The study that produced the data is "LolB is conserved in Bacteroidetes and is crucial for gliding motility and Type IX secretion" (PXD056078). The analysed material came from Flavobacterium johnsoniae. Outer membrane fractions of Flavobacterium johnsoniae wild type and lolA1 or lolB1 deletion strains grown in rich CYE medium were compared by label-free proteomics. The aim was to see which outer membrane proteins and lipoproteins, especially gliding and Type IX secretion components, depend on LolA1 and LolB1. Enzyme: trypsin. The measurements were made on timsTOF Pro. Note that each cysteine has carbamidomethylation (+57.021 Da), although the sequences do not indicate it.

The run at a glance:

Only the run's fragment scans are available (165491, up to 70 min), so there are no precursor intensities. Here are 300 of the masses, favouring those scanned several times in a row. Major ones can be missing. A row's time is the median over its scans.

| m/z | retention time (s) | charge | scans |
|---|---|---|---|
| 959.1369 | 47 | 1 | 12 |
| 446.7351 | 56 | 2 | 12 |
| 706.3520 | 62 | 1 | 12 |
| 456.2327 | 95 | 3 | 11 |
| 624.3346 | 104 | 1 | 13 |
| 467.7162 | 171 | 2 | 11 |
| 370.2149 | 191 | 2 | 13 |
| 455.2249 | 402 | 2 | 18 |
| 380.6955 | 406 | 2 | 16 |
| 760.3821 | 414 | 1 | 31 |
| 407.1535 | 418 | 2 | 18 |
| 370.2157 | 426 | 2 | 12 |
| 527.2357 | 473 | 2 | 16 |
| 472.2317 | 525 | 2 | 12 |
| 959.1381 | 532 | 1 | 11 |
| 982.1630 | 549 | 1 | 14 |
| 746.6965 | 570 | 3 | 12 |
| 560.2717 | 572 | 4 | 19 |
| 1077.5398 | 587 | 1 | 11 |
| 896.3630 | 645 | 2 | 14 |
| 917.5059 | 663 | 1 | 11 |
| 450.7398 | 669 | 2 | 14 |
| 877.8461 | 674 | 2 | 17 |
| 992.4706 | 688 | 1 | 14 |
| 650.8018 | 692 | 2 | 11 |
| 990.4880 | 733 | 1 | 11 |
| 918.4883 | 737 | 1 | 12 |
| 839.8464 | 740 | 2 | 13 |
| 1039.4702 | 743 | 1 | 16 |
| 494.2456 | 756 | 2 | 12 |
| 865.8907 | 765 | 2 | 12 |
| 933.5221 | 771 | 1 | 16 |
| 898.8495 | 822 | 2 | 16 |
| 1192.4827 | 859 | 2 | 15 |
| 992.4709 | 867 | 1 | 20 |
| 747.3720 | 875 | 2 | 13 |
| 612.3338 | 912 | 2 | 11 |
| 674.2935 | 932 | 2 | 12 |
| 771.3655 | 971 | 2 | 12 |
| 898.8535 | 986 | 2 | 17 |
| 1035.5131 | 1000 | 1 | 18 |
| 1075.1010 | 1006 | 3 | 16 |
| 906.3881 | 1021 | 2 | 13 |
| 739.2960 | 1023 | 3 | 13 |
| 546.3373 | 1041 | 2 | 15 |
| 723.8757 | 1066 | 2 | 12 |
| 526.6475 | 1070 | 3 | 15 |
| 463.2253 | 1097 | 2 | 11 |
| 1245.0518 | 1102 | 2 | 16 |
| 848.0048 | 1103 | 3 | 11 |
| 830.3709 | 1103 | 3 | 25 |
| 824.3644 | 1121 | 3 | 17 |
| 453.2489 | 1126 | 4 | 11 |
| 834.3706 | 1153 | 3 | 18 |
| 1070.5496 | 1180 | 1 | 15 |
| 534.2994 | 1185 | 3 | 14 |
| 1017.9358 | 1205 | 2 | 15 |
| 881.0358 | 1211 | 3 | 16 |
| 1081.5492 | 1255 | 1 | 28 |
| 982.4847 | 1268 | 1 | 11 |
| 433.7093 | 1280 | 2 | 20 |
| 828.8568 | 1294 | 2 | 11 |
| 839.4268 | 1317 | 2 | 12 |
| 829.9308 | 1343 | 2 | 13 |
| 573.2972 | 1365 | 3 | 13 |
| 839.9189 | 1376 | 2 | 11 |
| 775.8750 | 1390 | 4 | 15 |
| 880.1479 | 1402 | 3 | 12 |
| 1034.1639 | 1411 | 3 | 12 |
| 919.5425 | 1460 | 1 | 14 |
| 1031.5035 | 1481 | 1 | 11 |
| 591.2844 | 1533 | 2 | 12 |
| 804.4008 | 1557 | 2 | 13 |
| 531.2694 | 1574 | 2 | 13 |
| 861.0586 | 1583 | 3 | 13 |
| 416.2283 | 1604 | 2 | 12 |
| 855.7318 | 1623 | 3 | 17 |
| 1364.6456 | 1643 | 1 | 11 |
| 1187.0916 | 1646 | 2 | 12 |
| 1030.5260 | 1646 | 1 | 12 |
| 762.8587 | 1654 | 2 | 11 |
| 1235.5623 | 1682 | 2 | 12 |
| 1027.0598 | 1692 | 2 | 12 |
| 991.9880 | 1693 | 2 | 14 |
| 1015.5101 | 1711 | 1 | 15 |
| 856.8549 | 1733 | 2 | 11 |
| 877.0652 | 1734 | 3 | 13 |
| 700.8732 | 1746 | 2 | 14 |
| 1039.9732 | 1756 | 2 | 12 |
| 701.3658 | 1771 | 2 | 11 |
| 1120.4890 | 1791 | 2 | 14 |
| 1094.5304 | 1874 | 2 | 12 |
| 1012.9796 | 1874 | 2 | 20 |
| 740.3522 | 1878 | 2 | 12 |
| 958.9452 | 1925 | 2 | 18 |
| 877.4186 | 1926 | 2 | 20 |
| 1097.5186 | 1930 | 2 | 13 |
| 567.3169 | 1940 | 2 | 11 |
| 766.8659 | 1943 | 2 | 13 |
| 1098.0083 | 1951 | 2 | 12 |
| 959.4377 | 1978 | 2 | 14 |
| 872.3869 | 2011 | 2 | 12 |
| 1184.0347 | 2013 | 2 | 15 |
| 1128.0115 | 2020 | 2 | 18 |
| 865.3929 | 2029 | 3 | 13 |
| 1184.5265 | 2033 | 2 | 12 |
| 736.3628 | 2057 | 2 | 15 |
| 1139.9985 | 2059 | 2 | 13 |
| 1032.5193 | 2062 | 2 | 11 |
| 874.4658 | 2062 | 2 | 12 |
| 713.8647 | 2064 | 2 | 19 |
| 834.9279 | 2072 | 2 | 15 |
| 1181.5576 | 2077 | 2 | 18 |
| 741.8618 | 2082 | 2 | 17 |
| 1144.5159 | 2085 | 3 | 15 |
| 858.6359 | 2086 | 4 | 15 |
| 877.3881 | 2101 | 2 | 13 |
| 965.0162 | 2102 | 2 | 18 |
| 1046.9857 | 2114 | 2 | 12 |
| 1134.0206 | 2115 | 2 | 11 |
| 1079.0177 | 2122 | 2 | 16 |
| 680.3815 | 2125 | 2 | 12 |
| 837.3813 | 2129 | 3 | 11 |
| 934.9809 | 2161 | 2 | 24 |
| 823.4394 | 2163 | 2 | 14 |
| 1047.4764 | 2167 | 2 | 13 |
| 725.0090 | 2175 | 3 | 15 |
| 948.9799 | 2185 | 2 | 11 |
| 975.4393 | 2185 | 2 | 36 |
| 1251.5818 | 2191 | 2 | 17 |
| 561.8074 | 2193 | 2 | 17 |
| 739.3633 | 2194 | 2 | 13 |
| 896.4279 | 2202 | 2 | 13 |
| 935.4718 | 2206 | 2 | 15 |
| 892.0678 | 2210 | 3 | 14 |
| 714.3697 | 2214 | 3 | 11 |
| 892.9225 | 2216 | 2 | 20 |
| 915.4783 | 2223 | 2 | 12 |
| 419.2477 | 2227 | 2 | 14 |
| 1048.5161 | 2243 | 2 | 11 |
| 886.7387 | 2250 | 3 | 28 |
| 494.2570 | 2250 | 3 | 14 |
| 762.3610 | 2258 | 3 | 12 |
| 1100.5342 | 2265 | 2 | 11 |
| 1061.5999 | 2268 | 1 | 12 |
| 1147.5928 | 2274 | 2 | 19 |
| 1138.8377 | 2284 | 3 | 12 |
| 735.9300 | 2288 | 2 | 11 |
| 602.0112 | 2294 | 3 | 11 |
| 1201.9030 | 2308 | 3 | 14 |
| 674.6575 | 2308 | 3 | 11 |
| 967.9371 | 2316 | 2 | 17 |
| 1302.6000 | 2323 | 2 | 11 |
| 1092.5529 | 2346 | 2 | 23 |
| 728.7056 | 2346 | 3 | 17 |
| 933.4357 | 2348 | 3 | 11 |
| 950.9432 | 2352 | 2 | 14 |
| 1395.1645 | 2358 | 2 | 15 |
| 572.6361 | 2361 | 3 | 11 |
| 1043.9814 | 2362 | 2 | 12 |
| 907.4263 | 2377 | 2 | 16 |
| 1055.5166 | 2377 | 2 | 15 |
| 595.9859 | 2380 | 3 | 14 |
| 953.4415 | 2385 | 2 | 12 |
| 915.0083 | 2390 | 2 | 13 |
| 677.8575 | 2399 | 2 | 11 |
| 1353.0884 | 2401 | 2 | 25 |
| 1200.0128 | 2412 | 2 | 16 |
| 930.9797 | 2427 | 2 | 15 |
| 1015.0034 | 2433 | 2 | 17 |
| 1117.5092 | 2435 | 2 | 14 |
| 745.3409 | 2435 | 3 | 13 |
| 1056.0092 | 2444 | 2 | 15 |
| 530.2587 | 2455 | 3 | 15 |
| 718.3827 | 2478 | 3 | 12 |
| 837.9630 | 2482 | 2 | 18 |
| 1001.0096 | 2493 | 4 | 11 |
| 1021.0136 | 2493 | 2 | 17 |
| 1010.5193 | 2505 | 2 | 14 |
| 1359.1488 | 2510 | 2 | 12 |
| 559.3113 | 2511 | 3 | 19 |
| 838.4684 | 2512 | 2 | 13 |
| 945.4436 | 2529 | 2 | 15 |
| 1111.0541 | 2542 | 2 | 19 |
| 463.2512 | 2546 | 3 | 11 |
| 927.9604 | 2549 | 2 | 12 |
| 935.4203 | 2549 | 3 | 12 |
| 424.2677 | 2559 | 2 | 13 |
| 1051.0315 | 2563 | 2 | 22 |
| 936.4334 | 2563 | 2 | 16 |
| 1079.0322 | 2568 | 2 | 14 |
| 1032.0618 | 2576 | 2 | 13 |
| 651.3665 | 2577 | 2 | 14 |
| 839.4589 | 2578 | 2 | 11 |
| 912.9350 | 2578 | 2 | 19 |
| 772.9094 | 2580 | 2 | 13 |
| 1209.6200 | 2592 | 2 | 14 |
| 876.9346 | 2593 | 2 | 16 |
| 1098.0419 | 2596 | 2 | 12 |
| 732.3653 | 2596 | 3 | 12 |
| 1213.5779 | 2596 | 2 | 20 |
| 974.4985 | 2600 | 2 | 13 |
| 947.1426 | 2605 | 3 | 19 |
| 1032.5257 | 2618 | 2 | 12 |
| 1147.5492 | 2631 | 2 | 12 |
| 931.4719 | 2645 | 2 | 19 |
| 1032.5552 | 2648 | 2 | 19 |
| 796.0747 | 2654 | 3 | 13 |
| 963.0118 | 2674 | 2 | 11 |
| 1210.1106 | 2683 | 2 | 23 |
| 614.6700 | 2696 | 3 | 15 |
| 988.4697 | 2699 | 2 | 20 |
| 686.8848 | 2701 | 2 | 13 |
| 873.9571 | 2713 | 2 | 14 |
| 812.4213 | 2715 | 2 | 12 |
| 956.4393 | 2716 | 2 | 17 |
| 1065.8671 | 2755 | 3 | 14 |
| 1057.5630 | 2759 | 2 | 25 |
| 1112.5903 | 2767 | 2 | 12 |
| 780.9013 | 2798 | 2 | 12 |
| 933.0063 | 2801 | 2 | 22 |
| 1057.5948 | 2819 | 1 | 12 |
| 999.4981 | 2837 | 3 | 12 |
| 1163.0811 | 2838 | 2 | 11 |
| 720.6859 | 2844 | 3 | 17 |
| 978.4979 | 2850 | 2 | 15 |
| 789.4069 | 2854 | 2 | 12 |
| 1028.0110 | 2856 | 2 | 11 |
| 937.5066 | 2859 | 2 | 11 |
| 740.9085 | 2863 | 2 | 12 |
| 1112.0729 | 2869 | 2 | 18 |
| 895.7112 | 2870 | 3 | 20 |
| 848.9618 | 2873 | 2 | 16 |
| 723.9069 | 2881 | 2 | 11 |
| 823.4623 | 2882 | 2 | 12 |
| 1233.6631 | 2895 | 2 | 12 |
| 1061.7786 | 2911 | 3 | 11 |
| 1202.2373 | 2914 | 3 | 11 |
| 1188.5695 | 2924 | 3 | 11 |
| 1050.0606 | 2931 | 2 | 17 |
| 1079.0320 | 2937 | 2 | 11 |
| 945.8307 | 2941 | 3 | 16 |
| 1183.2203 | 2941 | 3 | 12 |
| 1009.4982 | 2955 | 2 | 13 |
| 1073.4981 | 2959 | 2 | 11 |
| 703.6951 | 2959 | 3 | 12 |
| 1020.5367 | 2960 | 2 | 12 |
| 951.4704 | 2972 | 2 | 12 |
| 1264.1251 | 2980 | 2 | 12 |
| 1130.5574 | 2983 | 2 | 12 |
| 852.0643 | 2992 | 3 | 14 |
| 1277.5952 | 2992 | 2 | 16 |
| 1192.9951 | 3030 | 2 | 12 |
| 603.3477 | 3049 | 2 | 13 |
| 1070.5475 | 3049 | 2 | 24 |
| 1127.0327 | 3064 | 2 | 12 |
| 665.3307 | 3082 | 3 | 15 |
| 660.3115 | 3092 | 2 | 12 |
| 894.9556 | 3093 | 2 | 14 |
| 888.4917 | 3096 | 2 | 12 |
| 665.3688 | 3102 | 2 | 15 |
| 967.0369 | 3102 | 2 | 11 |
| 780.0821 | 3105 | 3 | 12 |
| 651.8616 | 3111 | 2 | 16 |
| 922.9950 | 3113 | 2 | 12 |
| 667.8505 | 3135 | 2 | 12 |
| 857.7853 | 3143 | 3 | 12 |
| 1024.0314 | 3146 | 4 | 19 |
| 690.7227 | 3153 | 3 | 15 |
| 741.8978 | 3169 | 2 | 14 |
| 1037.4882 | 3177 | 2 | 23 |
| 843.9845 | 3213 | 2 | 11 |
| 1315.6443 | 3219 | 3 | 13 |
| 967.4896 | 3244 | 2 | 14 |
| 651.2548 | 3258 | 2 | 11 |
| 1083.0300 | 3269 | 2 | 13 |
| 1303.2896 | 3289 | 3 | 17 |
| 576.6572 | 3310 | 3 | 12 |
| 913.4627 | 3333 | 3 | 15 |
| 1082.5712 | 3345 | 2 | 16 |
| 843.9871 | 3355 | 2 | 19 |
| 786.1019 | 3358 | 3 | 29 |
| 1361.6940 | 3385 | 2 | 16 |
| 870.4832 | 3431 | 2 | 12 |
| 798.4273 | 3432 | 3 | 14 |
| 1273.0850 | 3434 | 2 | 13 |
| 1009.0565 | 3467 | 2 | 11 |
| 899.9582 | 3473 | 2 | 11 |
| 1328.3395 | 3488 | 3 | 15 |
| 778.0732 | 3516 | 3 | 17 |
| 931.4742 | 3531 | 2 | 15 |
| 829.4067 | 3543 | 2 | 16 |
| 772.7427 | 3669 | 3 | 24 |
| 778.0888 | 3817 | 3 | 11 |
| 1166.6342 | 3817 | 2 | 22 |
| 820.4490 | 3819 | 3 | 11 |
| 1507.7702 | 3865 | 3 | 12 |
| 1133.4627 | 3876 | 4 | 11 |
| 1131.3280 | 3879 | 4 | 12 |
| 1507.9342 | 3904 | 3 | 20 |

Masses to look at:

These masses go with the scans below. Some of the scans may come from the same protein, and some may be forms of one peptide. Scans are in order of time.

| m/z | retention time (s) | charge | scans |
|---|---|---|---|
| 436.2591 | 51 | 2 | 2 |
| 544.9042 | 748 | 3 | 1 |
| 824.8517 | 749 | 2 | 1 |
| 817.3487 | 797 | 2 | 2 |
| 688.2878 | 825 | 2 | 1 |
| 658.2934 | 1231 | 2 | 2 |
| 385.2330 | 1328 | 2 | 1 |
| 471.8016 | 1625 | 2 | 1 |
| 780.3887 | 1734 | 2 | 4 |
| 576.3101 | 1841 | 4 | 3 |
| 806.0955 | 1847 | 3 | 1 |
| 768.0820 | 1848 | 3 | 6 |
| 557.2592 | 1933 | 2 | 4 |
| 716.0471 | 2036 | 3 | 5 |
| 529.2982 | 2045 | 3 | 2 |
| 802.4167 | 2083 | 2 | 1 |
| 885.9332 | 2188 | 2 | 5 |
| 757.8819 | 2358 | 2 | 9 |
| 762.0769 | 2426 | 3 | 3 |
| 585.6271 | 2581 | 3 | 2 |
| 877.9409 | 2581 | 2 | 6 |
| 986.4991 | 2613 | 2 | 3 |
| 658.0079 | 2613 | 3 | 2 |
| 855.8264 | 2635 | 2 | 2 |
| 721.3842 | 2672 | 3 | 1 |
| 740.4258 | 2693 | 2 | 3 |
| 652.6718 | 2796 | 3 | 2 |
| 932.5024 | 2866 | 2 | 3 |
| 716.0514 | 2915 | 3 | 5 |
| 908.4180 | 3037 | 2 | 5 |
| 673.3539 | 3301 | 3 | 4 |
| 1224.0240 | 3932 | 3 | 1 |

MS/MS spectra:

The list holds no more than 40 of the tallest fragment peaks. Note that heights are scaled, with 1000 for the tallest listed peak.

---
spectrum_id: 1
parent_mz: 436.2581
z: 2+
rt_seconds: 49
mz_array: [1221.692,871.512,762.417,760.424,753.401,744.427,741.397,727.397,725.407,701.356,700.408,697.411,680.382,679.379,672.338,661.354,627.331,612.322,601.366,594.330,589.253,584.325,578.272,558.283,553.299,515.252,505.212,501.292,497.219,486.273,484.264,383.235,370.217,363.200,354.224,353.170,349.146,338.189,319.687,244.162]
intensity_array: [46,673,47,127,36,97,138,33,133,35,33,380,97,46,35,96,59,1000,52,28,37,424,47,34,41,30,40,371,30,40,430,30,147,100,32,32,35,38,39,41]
Peptide matches:
  NRVNQIK: 95%
Source protein: Chaperonin GroEL (groEL, A5FIV1)
Ions assigned:
- b6^2, 363.20
- b3, 370.22
- b4, 484.26
- a5, 584.33
- y5, 601.37
- b5, 612.32
- a6, 697.41
- b6, 725.41
- p, 871.51

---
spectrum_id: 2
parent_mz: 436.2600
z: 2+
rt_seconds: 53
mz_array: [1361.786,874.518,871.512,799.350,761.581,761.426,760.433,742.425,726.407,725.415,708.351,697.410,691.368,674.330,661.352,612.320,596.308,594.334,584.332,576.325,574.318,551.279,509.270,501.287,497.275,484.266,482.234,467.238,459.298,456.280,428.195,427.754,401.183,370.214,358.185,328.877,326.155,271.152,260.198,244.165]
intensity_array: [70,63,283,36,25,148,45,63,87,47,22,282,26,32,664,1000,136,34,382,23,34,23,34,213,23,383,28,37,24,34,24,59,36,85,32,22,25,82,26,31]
Same precursor as scan 1 and at about the same time. Shared peaks include scan 1's b3, b4, b5 and b6.
Peptide matches:
  NRVNQIK: 90%
Source protein: Chaperonin GroEL (groEL, A5FIV1)
Ions assigned:
- y2, 260.20
- b2, 271.15
- b3, 370.21
- p-NH3^2, 427.75
- b4-NH3, 467.24
- b4, 484.27
- y5-NH3, 584.33
- b5, 612.32
- a6, 697.41
- b6, 725.42
- p, 871.51

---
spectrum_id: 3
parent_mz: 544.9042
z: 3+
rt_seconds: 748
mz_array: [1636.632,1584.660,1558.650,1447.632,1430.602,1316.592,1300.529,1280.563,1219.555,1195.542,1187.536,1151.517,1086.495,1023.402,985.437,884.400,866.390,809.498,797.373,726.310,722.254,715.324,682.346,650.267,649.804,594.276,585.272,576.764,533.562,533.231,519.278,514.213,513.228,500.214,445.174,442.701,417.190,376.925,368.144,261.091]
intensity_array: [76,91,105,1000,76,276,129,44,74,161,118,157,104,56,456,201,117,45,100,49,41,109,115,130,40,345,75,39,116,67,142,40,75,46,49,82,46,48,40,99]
Peptide matches:
  GQMETTTSDYDKEK: 99%
Source protein: Chaperonin GroEL (groEL, A5FIV1)
Ions assigned:
- internal ME, 261.09
- y7^2, 442.70
- y4, 519.28
- y10-H2O^2, 585.27
- y10^2, 594.28
- y5, 682.35
- y12-H2O^2, 715.32
- y6, 797.37
- y7-H2O, 866.39
- y7, 884.40
- y8, 985.44
- y9, 1086.50
- y10, 1187.54
- y11, 1316.59
- y12-NH3, 1430.60
- y12, 1447.63
- y13-NH3, 1558.65

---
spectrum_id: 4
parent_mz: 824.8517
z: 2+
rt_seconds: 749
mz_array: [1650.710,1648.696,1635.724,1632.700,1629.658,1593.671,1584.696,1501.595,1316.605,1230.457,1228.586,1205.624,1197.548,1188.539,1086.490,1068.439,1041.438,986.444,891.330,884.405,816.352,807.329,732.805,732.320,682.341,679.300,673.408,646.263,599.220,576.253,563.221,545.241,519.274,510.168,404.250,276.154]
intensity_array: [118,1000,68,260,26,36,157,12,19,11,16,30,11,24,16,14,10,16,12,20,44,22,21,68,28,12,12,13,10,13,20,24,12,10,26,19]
Against scan 3, this peptide measures about 16.00 Da heavier. The peaks in common include that scan's y4, y5, y7, y9 and y11.
Peptide matches:
  GQM(ox)ETTTSDYDKEK: 90%
Source protein: Chaperonin GroEL (groEL, A5FIV1)
Ions assigned:
- y2, 276.15
- y3, 404.25
- y4, 519.27
- b5, 563.22
- b6-H2O, 646.26
- y5, 682.34
- y12^2, 732.32
- p-NH3^2, 816.35
- y7, 884.41
- y9, 1086.49
- y11, 1316.61
- p, 1648.70

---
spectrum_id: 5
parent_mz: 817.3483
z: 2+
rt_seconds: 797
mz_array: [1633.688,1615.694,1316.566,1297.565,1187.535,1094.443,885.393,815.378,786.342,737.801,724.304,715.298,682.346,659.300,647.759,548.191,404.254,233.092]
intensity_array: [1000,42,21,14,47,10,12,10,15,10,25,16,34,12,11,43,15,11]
Compared with scan 3, this peptide measures about 0.99 Da heavier. Shared peaks include that scan's y5, y10 and y11.
Peptide matches:
  GQ(deam)METTTSDYDKEK: 85%
Source protein: Chaperonin GroEL (groEL, A5FIV1)
Ions assigned:
- y3, 404.25
- b5, 548.19
- y5, 682.35
- y12-H2O^2, 715.30
- y12^2, 724.30
- y10, 1187.54
- y11, 1316.57
- p, 1633.69

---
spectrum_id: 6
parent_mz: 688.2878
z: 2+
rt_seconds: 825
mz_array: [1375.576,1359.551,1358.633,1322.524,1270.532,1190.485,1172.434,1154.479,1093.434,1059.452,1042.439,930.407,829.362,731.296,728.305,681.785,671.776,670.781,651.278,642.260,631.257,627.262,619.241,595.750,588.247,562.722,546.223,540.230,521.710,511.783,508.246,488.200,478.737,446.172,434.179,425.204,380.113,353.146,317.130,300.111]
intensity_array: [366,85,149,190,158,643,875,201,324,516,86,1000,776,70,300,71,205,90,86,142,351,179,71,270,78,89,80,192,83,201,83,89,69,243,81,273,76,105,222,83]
Relative to scan 3, this peptide measures about 257.13 Da lighter. Moved by the same mass: that scan's y6 to 540.23 (y4 here), y7 to 627.26 (y5 here), y8 to 728.31 (y6 here), y9 to 829.36 (y7 here), y10 to 930.41 (y8 here).
Peptide matches:
  GQMETTTSDYDK: 99%
Source protein: Chaperonin GroEL (groEL, A5FIV1)
Ions assigned:
- b3, 317.13
- y3, 425.20
- b4, 446.17
- y9-NH3^2, 521.71
- y4, 540.23
- y10^2, 595.75
- y5, 627.26
- y6, 728.31
- b7-H2O, 731.30
- y7, 829.36
- y8, 930.41
- y9, 1059.45
- y10, 1190.49
- p, 1375.58

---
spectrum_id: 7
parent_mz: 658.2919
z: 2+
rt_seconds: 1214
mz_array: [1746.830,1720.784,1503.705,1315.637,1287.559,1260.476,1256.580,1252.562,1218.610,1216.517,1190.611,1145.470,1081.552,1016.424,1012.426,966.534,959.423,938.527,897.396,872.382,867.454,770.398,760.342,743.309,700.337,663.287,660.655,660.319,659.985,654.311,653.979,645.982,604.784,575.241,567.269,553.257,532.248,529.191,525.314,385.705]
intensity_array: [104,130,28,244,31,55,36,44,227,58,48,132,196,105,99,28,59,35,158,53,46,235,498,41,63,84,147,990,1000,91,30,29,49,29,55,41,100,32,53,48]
Peptide matches:
  VAEGSGDFGYN(deam)AK: 80%
Source protein: Chaperonin GroEL (groEL, A5FIV1), if the peptide is right
Ions assigned:
- y5, 553.26
- y6, 700.34
- y8, 872.38
- y9, 959.42
- y10, 1016.42
- y11, 1145.47
- y12, 1216.52

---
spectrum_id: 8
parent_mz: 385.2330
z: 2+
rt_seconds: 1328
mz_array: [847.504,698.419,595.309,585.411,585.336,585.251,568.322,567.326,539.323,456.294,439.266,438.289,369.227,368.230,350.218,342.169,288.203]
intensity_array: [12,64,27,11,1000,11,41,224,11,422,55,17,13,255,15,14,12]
Peptide matches:
  AIEAPLR: 99%
Source protein: Chaperonin GroEL (groEL, A5FIV1)
Ions assigned:
- y2, 288.20
- y3-NH3, 368.23
- y4-NH3, 439.27
- y4, 456.29
- y5-H2O, 567.33
- y5, 585.34
- y6, 698.42

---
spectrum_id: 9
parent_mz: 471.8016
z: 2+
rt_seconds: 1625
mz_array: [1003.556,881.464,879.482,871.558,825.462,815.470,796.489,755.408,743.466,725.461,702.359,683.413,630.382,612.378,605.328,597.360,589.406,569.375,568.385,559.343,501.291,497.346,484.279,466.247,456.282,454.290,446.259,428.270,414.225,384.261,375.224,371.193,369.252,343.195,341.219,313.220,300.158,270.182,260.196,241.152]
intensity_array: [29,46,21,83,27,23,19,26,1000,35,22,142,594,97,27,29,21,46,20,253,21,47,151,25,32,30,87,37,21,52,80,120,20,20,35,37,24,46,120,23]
Peptide matches:
  AKLALADLK: 99%
Source protein: Chaperonin GroEL (groEL, A5FIV1)
Ions assigned:
- y2, 260.20
- internal LAD, 300.16
- b3, 313.22
- internal LALA, 369.25
- internal ALAD, 371.19
- y3, 375.22
- b4, 384.26
- y4, 446.26
- b5, 497.35
- y5, 559.34
- b6, 568.39
- y6-H2O, 612.38
- y6, 630.38
- b7, 683.41
- y7-H2O, 725.46
- y7, 743.47
- b8, 796.49
- y8, 871.56

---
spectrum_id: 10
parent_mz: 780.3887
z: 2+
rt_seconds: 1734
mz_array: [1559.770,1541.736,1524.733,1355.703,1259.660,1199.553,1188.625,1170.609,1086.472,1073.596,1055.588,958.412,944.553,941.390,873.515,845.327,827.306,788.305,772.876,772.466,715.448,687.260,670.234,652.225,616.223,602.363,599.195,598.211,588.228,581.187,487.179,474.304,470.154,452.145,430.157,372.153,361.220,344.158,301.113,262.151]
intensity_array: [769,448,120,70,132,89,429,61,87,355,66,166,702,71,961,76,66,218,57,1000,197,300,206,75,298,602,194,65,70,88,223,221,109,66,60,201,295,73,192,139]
Peptide matches:
  ADNADEATGIQIVSR: 99%
Source protein: Chaperonin GroEL (groEL, A5FIV1)
Ions assigned:
- y2, 262.15
- b3, 301.11
- a4, 344.16
- y3, 361.22
- b4, 372.15
- internal NADE, 430.16
- b5-NH3, 470.15
- y4, 474.30
- b5, 487.18
- a6, 588.23
- b6-H2O, 598.21
- b6-NH3, 599.20
- y5, 602.36
- b6, 616.22
- b7-NH3, 670.23
- b7, 687.26
- y6, 715.45
- y7, 772.47
- b8, 788.31
- b9, 845.33
- y8, 873.52
- b10-NH3, 941.39
- y9, 944.55
- b10, 958.41
- y10-H2O, 1055.59
- y10, 1073.60
- b11, 1086.47
- y11-H2O, 1170.61
- y11, 1188.63
- b12, 1199.55
- y12, 1259.66
- y13-H2O, 1355.70
- p, 1559.77

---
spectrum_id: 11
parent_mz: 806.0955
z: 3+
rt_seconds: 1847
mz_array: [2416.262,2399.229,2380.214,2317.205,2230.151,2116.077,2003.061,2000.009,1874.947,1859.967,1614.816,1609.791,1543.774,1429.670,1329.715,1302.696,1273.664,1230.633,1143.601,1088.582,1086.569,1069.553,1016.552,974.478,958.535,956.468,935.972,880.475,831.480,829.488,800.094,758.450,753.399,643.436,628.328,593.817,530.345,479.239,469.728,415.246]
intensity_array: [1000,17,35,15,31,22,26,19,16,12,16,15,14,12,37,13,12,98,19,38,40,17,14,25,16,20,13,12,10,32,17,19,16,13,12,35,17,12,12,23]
Peptide matches:
  VSIDKDNTTIVSGAGEADIIKNR: 99%
Source protein: Chaperonin GroEL (groEL, A5FIV1)
Ions assigned:
- y7^2, 415.25
- b9-NH3^2, 479.24
- y4, 530.35
- b11^2, 593.82
- b12-H2O^2, 628.33
- y5, 643.44
- y6, 758.45
- p-H2O^3, 800.09
- y7, 829.49
- b9-H2O, 956.47
- y8, 958.54
- b9, 974.48
- b10-H2O, 1069.55
- y10, 1086.57
- y11, 1143.60
- y12, 1230.63
- b12, 1273.66
- y13, 1329.72
- b20, 2000.01
- y21, 2230.15
- y22, 2317.21
- p, 2416.26

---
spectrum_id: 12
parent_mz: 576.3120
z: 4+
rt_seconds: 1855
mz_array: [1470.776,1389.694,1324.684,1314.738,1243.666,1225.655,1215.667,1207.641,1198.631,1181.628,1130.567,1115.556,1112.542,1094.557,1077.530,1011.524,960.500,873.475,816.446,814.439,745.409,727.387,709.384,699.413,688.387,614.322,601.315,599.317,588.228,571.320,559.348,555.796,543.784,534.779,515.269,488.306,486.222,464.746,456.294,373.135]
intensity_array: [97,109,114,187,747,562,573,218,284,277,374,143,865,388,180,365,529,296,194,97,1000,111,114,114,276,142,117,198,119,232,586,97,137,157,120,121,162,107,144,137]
Peptide matches:
  RVSIDKDNTTIVSGAGEADIIK: 99%
Source protein: Chaperonin GroEL (groEL, A5FIV1)
Ions assigned:
- internal GEAD, 373.14
- b4, 456.29
- b8^2, 464.75
- y4, 488.31
- b9^2, 515.27
- y5, 559.35
- b5, 571.32
- y6, 688.39
- b6, 699.41
- y7, 745.41
- b7, 814.44
- y8, 816.45
- y9, 873.48
- y10, 960.50
- b9-H2O, 1011.52
- a11, 1215.67
- b11-H2O, 1225.66
- b11, 1243.67
- y15-H2O, 1470.78

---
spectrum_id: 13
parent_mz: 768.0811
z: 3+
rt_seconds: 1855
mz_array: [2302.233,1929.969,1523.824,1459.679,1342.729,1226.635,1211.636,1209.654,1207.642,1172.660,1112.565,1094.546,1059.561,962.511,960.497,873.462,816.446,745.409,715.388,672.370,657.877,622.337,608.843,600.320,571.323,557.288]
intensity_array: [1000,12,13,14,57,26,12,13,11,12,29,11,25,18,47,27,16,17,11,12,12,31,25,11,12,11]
The same neutral mass as scan 12, in a different charge state and at about the same time. Shared peaks include scan 12's b5, y7, y8, y9 and y10.
Peptide matches:
  RVSIDKDNTTIVSGAGEADIIK: 90%
Source protein: Chaperonin GroEL (groEL, A5FIV1)
Ions assigned:
- b10-NH3^2, 557.29
- b5, 571.32
- b11^2, 622.34
- b13^2, 715.39
- y7, 745.41
- y8, 816.45
- y9, 873.46
- y10, 960.50
- y11, 1059.56
- b10-H2O, 1112.57
- y12, 1172.66
- b11-NH3, 1226.64
- b12, 1342.73
- b19, 1929.97
- p, 2302.23

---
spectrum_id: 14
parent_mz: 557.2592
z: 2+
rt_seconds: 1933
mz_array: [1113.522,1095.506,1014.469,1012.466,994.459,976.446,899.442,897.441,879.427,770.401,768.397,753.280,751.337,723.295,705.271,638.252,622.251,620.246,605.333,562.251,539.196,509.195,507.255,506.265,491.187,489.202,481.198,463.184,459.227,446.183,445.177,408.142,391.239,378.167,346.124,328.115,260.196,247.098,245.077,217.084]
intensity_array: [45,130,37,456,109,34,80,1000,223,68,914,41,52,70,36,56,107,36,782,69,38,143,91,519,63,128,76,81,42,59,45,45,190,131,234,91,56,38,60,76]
Peptide matches:
  TDEYVDMLK: 99%
Source protein: Chaperonin GroEL (groEL, A5FIV1)
Ions assigned:
- b2, 217.08
- internal DE, 245.08
- y2, 260.20
- b3-H2O, 328.12
- b3, 346.12
- internal YVD, 378.17
- y3, 391.24
- internal DEY, 408.14
- internal VDML, 459.23
- b4-H2O, 491.19
- y4, 506.27
- b4, 509.20
- y5, 605.33
- b6-H2O, 705.27
- b6, 723.30
- y6, 768.40
- y7-H2O, 879.43
- y7, 897.44
- y8-H2O, 994.46
- y8, 1012.47
- p, 1113.52

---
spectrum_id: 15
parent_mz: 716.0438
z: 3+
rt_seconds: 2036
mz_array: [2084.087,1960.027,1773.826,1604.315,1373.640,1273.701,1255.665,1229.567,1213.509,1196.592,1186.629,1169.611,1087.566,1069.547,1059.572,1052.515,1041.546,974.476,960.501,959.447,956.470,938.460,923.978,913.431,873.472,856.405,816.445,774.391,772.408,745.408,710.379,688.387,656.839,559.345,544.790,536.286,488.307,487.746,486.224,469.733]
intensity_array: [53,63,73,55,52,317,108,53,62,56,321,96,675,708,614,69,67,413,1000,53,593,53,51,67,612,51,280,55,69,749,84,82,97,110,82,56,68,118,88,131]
Relative to scan 12, the neutral mass is about 156.11 Da lighter. Recurring here: scan 12's y4, y5, y6, y7, y8, y9 and y10. Moved by the same mass: scan 12's b11 to 1087.57 (b10 here).
Peptide matches:
  VSIDKDNTTIVSGAGEADIIK: 99%
Source protein: Chaperonin GroEL (groEL, A5FIV1)
Ions assigned:
- b9^2, 487.75
- y4, 488.31
- y5, 559.35
- b13-H2O^2, 656.84
- y6, 688.39
- p-NH3^3, 710.38
- y7, 745.41
- y8, 816.45
- b8-NH3, 856.41
- y9, 873.47
- y18^2, 923.98
- b9-H2O, 956.47
- y10, 960.50
- b9, 974.48
- y11-H2O, 1041.55
- y11, 1059.57
- b10-H2O, 1069.55
- b10, 1087.57
- b11-NH3, 1169.61
- b11, 1186.63
- b12-H2O, 1255.67
- y13, 1273.70
- b18, 1773.83
- y19, 1960.03

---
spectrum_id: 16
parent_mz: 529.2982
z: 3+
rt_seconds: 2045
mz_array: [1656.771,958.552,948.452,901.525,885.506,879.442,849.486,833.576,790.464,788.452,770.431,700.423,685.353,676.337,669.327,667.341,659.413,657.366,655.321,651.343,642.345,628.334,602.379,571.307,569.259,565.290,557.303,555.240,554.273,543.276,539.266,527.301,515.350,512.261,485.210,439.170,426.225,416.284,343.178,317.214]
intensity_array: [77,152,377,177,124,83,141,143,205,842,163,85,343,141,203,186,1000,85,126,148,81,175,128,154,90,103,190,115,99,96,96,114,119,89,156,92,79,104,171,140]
Peptide matches:
  TIVENAGLEGSVVVAK: 99%
Source protein: Chaperonin GroEL (groEL, A5FIV1)
Ions assigned:
- y3, 317.21
- y4, 416.28
- y5, 515.35
- b5, 557.30
- y6, 602.38
- b6, 628.33
- y7, 659.41
- b7-H2O, 667.34
- b7, 685.35
- y8-H2O, 770.43
- y8, 788.45
- y9, 901.53
- y10, 958.55

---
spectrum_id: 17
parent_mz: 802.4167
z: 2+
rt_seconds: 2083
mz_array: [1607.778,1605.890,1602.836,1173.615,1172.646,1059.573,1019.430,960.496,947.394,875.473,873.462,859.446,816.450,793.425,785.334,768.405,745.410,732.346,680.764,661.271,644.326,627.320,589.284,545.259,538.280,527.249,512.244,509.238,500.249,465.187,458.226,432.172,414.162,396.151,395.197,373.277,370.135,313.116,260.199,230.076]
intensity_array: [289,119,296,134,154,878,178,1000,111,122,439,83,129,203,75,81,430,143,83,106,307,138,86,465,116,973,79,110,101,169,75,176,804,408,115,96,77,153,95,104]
Against scan 15, this peptide measures about 542.29 Da lighter. Shared peaks include that scan's y7, y8, y9, y10 and y11. Moved by the same mass: that scan's b11 to 644.33 (b6 here).
Peptide matches:
  DNTTIVSGAGEADIIK: 99%
Source protein: Chaperonin GroEL (groEL, A5FIV1)
Ions assigned:
- b2, 230.08
- y2, 260.20
- b3-H2O, 313.12
- y3, 373.28
- b4-H2O, 414.16
- b4, 432.17
- b5-H2O, 527.25
- b5, 545.26
- b6, 644.33
- y7, 745.41
- y8, 816.45
- y9, 873.46
- y10, 960.50
- y11, 1059.57
- y12, 1172.65

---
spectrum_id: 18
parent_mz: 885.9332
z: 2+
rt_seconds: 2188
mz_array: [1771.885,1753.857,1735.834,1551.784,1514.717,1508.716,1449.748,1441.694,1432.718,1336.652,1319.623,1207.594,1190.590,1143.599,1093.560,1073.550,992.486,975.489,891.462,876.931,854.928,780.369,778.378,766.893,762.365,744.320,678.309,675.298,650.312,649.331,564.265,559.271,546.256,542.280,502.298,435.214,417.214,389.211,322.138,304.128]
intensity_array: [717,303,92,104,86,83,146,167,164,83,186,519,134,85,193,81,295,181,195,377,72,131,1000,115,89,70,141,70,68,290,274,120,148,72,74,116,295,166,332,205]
Peptide matches:
  GYTLENTTIEM(ox)LGNAK: 98%
Source protein: Chaperonin GroEL (groEL, A5FIV1)
Ions assigned:
- b3-H2O, 304.13
- b3, 322.14
- y4, 389.21
- b4-H2O, 417.21
- y5, 502.30
- b5-H2O, 546.26
- b5, 564.27
- y6, 649.33
- a6, 650.31
- b6, 678.31
- y14-H2O^2, 766.89
- y7, 778.38
- p-H2O^2, 876.93
- y8, 891.46
- b9-H2O, 975.49
- y10, 1093.56
- y11-CH4SO, 1143.60
- y11-NH3, 1190.59
- y11, 1207.59
- y12-NH3, 1319.62
- y12, 1336.65
- y13-NH3, 1432.72
- y13, 1449.75

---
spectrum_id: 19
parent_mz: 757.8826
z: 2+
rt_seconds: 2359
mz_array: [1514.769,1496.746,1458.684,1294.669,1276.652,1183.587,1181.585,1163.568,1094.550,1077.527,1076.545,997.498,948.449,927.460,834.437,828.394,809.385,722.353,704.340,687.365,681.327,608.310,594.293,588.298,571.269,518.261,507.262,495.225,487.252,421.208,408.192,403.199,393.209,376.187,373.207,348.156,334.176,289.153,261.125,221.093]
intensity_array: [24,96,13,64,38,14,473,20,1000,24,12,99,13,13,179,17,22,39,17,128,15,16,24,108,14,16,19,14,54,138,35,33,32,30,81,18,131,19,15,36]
Peptide matches:
  GYLSPYFVTNPEK: 99%
Source protein: Chaperonin GroEL (groEL, A5FIV1)
Ions assigned:
- b2, 221.09
- internal PY, 261.13
- b3, 334.18
- internal SPY, 348.16
- y3, 373.21
- b4-H2O, 403.20
- internal PYF, 408.19
- b4, 421.21
- y4, 487.25
- internal SPYF, 495.23
- internal PYFV, 507.26
- b5, 518.26
- y5-NH3, 571.27
- y5, 588.30
- internal PYFVT, 608.31
- b6, 681.33
- y6, 687.37
- internal PYFVTN, 722.35
- b7, 828.39
- y7, 834.44
- b8, 927.46
- y8, 997.50
- y9-H2O, 1076.55
- y9-NH3, 1077.53
- y9, 1094.55
- y10-H2O, 1163.57
- y10, 1181.59
- y11-H2O, 1276.65
- y11, 1294.67

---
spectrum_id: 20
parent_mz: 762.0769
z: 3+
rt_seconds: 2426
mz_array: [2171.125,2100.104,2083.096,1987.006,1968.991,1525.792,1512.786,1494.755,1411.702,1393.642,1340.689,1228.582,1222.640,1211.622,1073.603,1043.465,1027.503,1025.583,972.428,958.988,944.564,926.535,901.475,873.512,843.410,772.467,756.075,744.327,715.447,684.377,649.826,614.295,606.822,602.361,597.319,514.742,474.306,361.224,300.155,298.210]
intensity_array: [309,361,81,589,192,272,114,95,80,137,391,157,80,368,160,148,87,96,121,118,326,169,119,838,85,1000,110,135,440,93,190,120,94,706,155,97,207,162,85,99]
Relative to scan 10, the neutral mass is about 724.45 Da heavier. Recurring here: that scan's y3, y4, y5, y6, y7, y8, y9 and y10. Moved by the same mass: scan 10's b5 to 1211.62 (b12 here), b6 to 1340.69 (b13 here), b7 to 1411.70 (b14 here).
Peptide matches:
  LALADLKADNADEATGIQIVSR: 99%
Source protein: Chaperonin GroEL (groEL, A5FIV1)
Ions assigned:
- b3, 298.21
- internal LAD, 300.16
- y3, 361.22
- y4, 474.31
- b12-H2O^2, 597.32
- y5, 602.36
- y6, 715.45
- p-H2O^3, 756.08
- y7, 772.47
- y8, 873.51
- y9-H2O, 926.54
- y9, 944.56
- b10, 1025.58
- y10, 1073.60
- b12, 1211.62
- b13, 1340.69
- b14, 1411.70
- b15-H2O, 1494.76
- y19-H2O, 1968.99
- y19, 1987.01
- y20-NH3, 2083.10
- y20, 2100.10
- y21, 2171.13

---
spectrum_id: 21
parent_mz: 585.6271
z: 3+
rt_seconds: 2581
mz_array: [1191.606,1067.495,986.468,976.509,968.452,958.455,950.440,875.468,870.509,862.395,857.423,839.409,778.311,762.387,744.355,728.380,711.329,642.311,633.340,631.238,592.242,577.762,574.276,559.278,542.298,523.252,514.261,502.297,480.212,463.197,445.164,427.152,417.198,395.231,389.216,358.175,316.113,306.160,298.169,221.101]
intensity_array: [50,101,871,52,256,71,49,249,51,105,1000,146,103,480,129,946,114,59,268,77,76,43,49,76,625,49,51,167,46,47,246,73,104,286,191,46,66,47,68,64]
Against scan 18, this peptide measures about 15.99 Da lighter. Recurring here: that scan's y4 and y5. Moved by the same mass: that scan's y6 to 633.34, y7 to 762.39, y8 to 875.47, y11 to 1191.61.
Peptide matches:
  GYTLENTTIEMLGNAK: 90%
Source protein: Chaperonin GroEL (groEL, A5FIV1)
Ions assigned:
- y4, 389.22
- y5, 502.30
- y6, 633.34
- y7, 762.39
- b8-H2O, 862.40
- y8, 875.47
- y9, 976.51
- y11, 1191.61

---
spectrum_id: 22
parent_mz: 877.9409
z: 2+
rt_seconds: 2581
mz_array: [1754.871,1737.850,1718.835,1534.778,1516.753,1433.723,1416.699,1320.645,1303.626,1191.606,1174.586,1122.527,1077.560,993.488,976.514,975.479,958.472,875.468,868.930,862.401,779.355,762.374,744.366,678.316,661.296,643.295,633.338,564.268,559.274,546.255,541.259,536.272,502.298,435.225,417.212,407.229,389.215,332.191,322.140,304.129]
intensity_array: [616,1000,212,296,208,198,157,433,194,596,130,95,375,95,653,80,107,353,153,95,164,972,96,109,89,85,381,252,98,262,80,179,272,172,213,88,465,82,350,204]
The same neutral mass as scan 21, in a different charge state and at about the same time. Recurring here: that scan's y4, y5, y6, y7, y8, y9 and y11.
Peptide matches:
  GYTLENTTIEMLGNAK: 99%
Source protein: Chaperonin GroEL (groEL, A5FIV1)
Ions assigned:
- b3-H2O, 304.13
- b3, 322.14
- y3, 332.19
- y4, 389.22
- a4, 407.23
- b4-H2O, 417.21
- b4, 435.23
- y5, 502.30
- a5, 536.27
- b5-H2O, 546.26
- b5, 564.27
- y6, 633.34
- b6, 678.32
- y7-H2O, 744.37
- y7, 762.37
- b7, 779.36
- b8-H2O, 862.40
- p-H2O^2, 868.93
- y8, 875.47
- b9-H2O, 975.48
- y9, 976.51
- b9, 993.49
- y10, 1077.56
- b10, 1122.53
- y11-NH3, 1174.59
- y11, 1191.61
- y12-NH3, 1303.63
- y12, 1320.65
- y13-NH3, 1416.70
- y13, 1433.72
- y14-H2O, 1516.75
- y14, 1534.78
- p, 1754.87

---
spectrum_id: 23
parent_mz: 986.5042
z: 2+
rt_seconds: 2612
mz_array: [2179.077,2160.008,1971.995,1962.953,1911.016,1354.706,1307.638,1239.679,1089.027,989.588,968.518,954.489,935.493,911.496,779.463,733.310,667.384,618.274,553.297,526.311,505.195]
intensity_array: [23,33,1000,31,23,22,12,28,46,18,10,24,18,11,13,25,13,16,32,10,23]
Peptide matches:
  M(ox)EVELDSPYILLYDKK: 90%
Source protein: Chaperonin GroEL (groEL, A5FIV1)
Ions assigned:
- b4, 505.20
- y4, 553.30
- b5, 618.27
- b6, 733.31
- y6, 779.46
- y10, 1239.68
- y11, 1354.71
- p, 1972.00

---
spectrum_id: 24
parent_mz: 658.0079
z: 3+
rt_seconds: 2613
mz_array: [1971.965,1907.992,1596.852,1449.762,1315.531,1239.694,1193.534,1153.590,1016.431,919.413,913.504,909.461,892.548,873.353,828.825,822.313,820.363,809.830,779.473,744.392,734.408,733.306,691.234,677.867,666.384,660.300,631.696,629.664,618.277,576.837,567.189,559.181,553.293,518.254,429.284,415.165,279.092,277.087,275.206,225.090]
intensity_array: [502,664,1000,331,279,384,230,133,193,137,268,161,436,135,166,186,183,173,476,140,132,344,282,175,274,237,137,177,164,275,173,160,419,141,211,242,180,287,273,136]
Same neutral mass as scan 23, in a different charge state and at about the same time. Recurring here: scan 23's b5, b6, y4, y6 and y10.
Peptide matches:
  M(ox)EVELDSPYILLYDKK: 99%
Source protein: Chaperonin GroEL (groEL, A5FIV1)
Ions assigned:
- y2, 275.21
- b2, 277.09
- y4, 553.29
- y9^2, 576.84
- b5, 618.28
- y5, 666.38
- y11^2, 677.87
- b6, 733.31
- y12^2, 734.41
- y6, 779.47
- y7, 892.55
- b10, 1193.53
- y10, 1239.69
- y13, 1596.85

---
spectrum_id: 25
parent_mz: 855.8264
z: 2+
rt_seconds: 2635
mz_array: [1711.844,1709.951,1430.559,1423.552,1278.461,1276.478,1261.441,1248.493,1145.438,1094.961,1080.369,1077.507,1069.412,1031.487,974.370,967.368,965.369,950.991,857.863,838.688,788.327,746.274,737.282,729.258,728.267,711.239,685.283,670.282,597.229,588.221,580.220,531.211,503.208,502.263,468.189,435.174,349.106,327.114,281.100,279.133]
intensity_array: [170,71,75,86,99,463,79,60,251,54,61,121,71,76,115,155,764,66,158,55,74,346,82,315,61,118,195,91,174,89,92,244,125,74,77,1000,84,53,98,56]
Peptide matches:
  EENAGGGMPMGGGMPGMM: 90%
Source protein: Chaperonin GroEL (groEL, A5FIV1)
Ions assigned:
- y2, 281.10
- y4, 435.17
- b7-H2O, 597.23
- b8-H2O, 728.27
- b8-NH3, 729.26
- y8, 737.28
- b8, 746.27
- y10, 965.37
- b10, 974.37
- b13, 1145.44
- b14, 1276.48
- b16, 1430.56

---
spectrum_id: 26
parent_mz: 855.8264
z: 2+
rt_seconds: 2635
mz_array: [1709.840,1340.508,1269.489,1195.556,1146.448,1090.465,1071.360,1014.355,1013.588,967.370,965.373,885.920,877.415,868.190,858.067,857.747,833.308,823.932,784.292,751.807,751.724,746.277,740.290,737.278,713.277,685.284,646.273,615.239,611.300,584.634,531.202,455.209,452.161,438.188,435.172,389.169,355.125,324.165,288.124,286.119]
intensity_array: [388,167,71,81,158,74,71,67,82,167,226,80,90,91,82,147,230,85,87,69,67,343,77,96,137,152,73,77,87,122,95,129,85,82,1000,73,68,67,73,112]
Same precursor as scan 25 and at about the same time. Recurring here: scan 25's b8, y4, y8 and y10.
Peptide matches:
  EENAGGGMPMGGGMPGMM: 60%
Source protein: Chaperonin GroEL (groEL, A5FIV1), if the peptide is right
Ions assigned:
- b3-H2O, 355.13
- y4, 435.17
- internal PMGGGM, 531.20
- b7, 615.24
- y8, 737.28
- b8, 746.28
- y10, 965.37
- b11-NH3, 1014.36

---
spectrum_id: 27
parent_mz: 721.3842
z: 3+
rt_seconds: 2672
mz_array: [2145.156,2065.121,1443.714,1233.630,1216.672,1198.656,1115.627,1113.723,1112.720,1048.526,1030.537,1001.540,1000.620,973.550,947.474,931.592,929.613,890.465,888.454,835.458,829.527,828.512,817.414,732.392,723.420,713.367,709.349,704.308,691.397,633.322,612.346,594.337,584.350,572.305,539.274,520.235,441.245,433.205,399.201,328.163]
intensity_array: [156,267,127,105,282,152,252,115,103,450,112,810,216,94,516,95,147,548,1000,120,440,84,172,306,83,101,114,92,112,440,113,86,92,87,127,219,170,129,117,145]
Peptide matches:
  KAM(ox)LEDIAILTGGTVISEER: 99%
Source protein: Chaperonin GroEL (groEL, A5FIV1)
Ions assigned:
- y3, 433.21
- y4, 520.24
- y11-H2O^2, 572.31
- y5, 633.32
- y6, 732.39
- b7, 817.41
- b8, 888.45
- y8, 890.47
- y9, 947.47
- b9, 1001.54
- y10, 1048.53
- b11-NH3, 1198.66

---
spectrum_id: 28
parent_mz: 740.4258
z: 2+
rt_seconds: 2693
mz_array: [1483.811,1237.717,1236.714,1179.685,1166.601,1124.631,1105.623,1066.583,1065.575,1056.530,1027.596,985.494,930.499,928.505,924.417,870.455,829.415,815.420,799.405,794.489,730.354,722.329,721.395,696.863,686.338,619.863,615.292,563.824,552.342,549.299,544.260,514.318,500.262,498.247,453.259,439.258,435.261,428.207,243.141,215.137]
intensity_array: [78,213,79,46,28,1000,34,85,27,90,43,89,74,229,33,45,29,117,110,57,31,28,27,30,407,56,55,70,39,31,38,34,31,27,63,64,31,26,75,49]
Peptide matches:
  ELLPVLEPVAQSGK: 85%
Source protein: Chaperonin GroEL (groEL, A5FIV1)
Ions assigned:
- a2, 215.14
- b4-H2O, 435.26
- internal PVLE, 439.26
- b5, 552.34
- y8, 815.42
- y9, 928.51
- y10, 1027.60
- y11, 1124.63
- y12, 1237.72

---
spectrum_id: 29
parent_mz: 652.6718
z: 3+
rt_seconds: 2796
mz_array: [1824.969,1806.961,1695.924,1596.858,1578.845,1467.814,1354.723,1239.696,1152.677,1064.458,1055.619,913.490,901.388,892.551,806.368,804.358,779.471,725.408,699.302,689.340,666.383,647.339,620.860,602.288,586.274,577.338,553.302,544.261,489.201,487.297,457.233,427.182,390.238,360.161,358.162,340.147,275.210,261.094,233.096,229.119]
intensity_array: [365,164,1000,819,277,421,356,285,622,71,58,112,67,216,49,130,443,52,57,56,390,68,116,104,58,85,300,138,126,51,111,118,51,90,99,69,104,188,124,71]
Against scan 23, this peptide measures about 16.00 Da lighter. Recurring here: that scan's y4, y6, y10 and y11. Shifted by that mass: that scan's b4 to 489.20, b5 to 602.29.
Peptide matches:
  MEVELDSPYILLYDKK: 99%
Source protein: Chaperonin GroEL (groEL, A5FIV1)
Ions assigned:
- internal EV, 229.12
- a2, 233.10
- b2, 261.09
- y2, 275.21
- internal EVE, 358.16
- b3, 360.16
- y3, 390.24
- internal VELD, 457.23
- internal PYIL, 487.30
- b4, 489.20
- y4, 553.30
- b5, 602.29
- y5, 666.38
- b6-H2O, 699.30
- y12-H2O^2, 725.41
- y6, 779.47
- b7, 804.36
- y7, 892.55
- b8, 901.39
- y8, 1055.62
- b9, 1064.46
- y9, 1152.68
- y10, 1239.70
- y11, 1354.72
- y12, 1467.81
- y13-H2O, 1578.85
- y13, 1596.86
- y14, 1695.92
- y15-H2O, 1806.96
- y15, 1824.97

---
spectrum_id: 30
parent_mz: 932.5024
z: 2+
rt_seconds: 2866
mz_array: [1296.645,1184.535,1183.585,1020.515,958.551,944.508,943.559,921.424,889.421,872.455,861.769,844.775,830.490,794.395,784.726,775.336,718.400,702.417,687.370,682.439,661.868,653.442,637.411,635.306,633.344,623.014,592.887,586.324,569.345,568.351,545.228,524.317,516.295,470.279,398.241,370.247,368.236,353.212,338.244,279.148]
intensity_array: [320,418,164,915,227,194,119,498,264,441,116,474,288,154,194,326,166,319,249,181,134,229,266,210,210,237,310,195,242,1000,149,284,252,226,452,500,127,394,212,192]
Peptide matches:
  LAGGVAVLYVGAASEVEMK: 90%
Source protein: Chaperonin GroEL (groEL, A5FIV1)
Ions assigned:
- a5, 370.25
- b5, 398.24
- b7, 568.35
- y5, 635.31
- y9, 921.42
- b10, 943.56
- y10, 1020.52
- y11, 1183.59
- y12, 1296.65

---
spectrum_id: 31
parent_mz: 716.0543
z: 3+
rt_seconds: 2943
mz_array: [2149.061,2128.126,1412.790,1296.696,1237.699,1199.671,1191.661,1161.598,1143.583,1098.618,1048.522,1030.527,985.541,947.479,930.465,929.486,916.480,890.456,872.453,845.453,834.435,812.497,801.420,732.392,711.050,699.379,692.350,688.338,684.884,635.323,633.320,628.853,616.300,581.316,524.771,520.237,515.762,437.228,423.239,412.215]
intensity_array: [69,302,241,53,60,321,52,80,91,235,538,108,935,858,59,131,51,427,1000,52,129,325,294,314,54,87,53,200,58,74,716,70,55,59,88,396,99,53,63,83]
Relative to scan 27, the neutral mass is about 15.99 Da lighter. Recurring here: scan 27's y4, y5, y6, y8, y9 and y10. Moved by the same mass: that scan's b7 to 801.42, b8 to 872.45, b9 to 985.54.
Peptide matches:
  KAMLEDIAILTGGTVISEER: 99%
Source protein: Chaperonin GroEL (groEL, A5FIV1)
Ions assigned:
- y8-NH3^2, 437.23
- y10-H2O^2, 515.76
- y4, 520.24
- y10^2, 524.77
- y11^2, 581.32
- y5-NH3, 616.30
- b12^2, 628.85
- y5, 633.32
- b6, 688.34
- b14-NH3^2, 699.38
- y6, 732.39
- b7, 801.42
- b8, 872.45
- y8, 890.46
- y9-H2O, 929.49
- y9-NH3, 930.47
- y9, 947.48
- b9, 985.54
- y10-H2O, 1030.53
- y10, 1048.52
- b10, 1098.62
- y11-H2O, 1143.58
- y11, 1161.60
- b11, 1199.67
- b13-NH3, 1296.70

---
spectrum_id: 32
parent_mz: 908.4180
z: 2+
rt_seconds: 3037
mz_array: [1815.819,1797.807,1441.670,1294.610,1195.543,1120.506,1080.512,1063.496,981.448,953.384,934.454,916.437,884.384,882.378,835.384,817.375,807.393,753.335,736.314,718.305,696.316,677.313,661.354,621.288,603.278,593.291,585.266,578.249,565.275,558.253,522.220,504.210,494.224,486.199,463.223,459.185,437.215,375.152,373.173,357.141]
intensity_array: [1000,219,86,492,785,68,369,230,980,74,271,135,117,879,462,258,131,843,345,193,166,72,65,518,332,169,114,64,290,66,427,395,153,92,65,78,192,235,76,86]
Peptide matches:
  GTDTFVDVVEGMQFDR: 99%
Source protein: Chaperonin GroEL (groEL, A5FIV1)
Ions assigned:
- b4-H2O, 357.14
- b4, 375.15
- y3, 437.22
- a5, 494.22
- b5-H2O, 504.21
- b5, 522.22
- y4, 565.28
- a6, 593.29
- b6-H2O, 603.28
- b6, 621.29
- y5, 696.32
- b7-H2O, 718.31
- b7, 736.31
- y6, 753.34
- a8, 807.39
- b8-H2O, 817.38
- b8, 835.38
- y7, 882.38
- b9-H2O, 916.44
- b9, 934.45
- y8, 981.45
- b10, 1063.50
- y9, 1080.51
- y10, 1195.54
- y11, 1294.61
- y12, 1441.67
- p, 1815.82

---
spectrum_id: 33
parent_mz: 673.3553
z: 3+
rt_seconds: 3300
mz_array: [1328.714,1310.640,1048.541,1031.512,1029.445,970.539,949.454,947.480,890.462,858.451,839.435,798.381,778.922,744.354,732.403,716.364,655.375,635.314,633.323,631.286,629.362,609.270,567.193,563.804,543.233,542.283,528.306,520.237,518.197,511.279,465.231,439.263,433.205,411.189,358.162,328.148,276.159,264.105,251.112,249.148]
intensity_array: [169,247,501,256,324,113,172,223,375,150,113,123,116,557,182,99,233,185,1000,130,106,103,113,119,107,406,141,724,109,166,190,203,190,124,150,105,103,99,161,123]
Relative to scan 31, the neutral mass is about 128.10 Da lighter. The peaks in common include that scan's y4, y5, y6, y8, y9 and y10. Shifted by that mass: scan 31's b8 to 744.35 (b7 here), b10 to 970.54 (b9 here).
Peptide matches:
  AMLEDIAILTGGTVISEER: 90%
Source protein: Chaperonin GroEL (groEL, A5FIV1)
Ions assigned:
- internal LED, 358.16
- y3, 433.21
- y9-H2O^2, 465.23
- y4, 520.24
- y5, 633.32
- a7, 716.36
- y6, 732.40
- b7, 744.35
- y15-NH3^2, 778.92
- b8-H2O, 839.44
- y8, 890.46
- y9, 947.48
- b9, 970.54
- y10-NH3, 1031.51
- y10, 1048.54
- y13-NH3, 1328.71

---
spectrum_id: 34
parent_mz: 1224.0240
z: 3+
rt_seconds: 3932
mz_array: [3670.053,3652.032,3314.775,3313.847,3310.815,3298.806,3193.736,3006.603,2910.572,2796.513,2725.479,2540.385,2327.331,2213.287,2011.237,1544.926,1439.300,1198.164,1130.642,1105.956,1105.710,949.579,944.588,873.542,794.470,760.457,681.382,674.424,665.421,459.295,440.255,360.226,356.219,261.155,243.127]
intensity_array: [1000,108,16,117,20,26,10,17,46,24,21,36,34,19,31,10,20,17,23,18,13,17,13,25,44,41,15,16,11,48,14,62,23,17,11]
Peptide matches:
  ELLPVLEPVAQSGKPLLIIAEDVDGEALSTLVVNK: 90%
Source protein: Chaperonin GroEL (groEL, A5FIV1)
Ions assigned:
- y2, 261.16
- b3, 356.22
- y3, 360.23
- y4, 459.30
- b6, 665.42
- y7, 760.46
- b7, 794.47
- y8, 873.54
- y9, 944.59
- b18^2, 949.58
- y11, 1130.64
- b19, 2011.24
- b24, 2540.39
- b28, 2910.57
- b31-H2O, 3193.74
- b32, 3310.82
- p, 3670.05

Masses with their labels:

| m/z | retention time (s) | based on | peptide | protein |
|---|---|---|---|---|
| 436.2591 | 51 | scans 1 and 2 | NRVNQIK | groEL |
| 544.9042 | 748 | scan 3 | GQMETTTSDYDKEK | groEL |
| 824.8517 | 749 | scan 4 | GQM(ox)ETTTSDYDKEK | groEL |
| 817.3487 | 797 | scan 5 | GQ(deam)METTTSDYDKEK | groEL |
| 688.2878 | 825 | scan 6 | GQMETTTSDYDK | groEL |
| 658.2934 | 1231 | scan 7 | VAEGSGDFGYN(deam)AK (uncertain) | groEL, if the peptide is right |
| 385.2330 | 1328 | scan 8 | AIEAPLR | groEL |
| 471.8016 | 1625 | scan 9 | AKLALADLK | groEL |
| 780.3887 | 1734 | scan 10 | ADNADEATGIQIVSR | groEL |
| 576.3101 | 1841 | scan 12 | RVSIDKDNTTIVSGAGEADIIK | groEL |
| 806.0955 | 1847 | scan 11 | VSIDKDNTTIVSGAGEADIIKNR | groEL |
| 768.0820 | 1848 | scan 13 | RVSIDKDNTTIVSGAGEADIIK | groEL |
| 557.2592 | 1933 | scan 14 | TDEYVDMLK | groEL |
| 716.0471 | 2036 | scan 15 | VSIDKDNTTIVSGAGEADIIK | groEL |
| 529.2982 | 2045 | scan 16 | TIVENAGLEGSVVVAK | groEL |
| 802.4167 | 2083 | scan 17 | DNTTIVSGAGEADIIK | groEL |
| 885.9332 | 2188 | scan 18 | GYTLENTTIEM(ox)LGNAK | groEL |
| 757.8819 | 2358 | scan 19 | GYLSPYFVTNPEK | groEL |
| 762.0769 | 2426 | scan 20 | LALADLKADNADEATGIQIVSR | groEL |
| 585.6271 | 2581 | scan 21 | GYTLENTTIEMLGNAK | groEL |
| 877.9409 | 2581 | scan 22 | GYTLENTTIEMLGNAK | groEL |
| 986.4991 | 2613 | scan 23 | M(ox)EVELDSPYILLYDKK | groEL |
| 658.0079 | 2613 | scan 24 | M(ox)EVELDSPYILLYDKK | groEL |
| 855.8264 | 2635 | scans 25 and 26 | EENAGGGMPMGGGMPGMM | groEL |
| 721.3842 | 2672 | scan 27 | KAM(ox)LEDIAILTGGTVISEER | groEL |
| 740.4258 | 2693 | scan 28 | ELLPVLEPVAQSGK | groEL |
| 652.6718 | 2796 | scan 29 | MEVELDSPYILLYDKK | groEL |
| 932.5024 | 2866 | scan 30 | LAGGVAVLYVGAASEVEMK | groEL |
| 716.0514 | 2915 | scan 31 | KAMLEDIAILTGGTVISEER | groEL |
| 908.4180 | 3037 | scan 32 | GTDTFVDVVEGMQFDR | groEL |
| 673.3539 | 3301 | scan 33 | AMLEDIAILTGGTVISEER | groEL |
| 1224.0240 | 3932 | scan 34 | ELLPVLEPVAQSGKPLLIIAEDVDGEALSTLVVNK | groEL |

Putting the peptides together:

- Scans 1, 2, 3, 4, 5, 6, 8, 9, 10, 11, 12, 13, 14, 15, 16, 17, 18, 19, 20, 21, 22, 23, 24, 25, 27, 28, 29, 30, 31, 32, 33 and 34: 23 peptides of Chaperonin GroEL (groEL, A5FIV1). These scans cover residues 182-226, 232-266, 286-364, 372-390, 422-468, 482-490 and 526-543 of its 543 residues. Scans 7 and 26 may belong here too.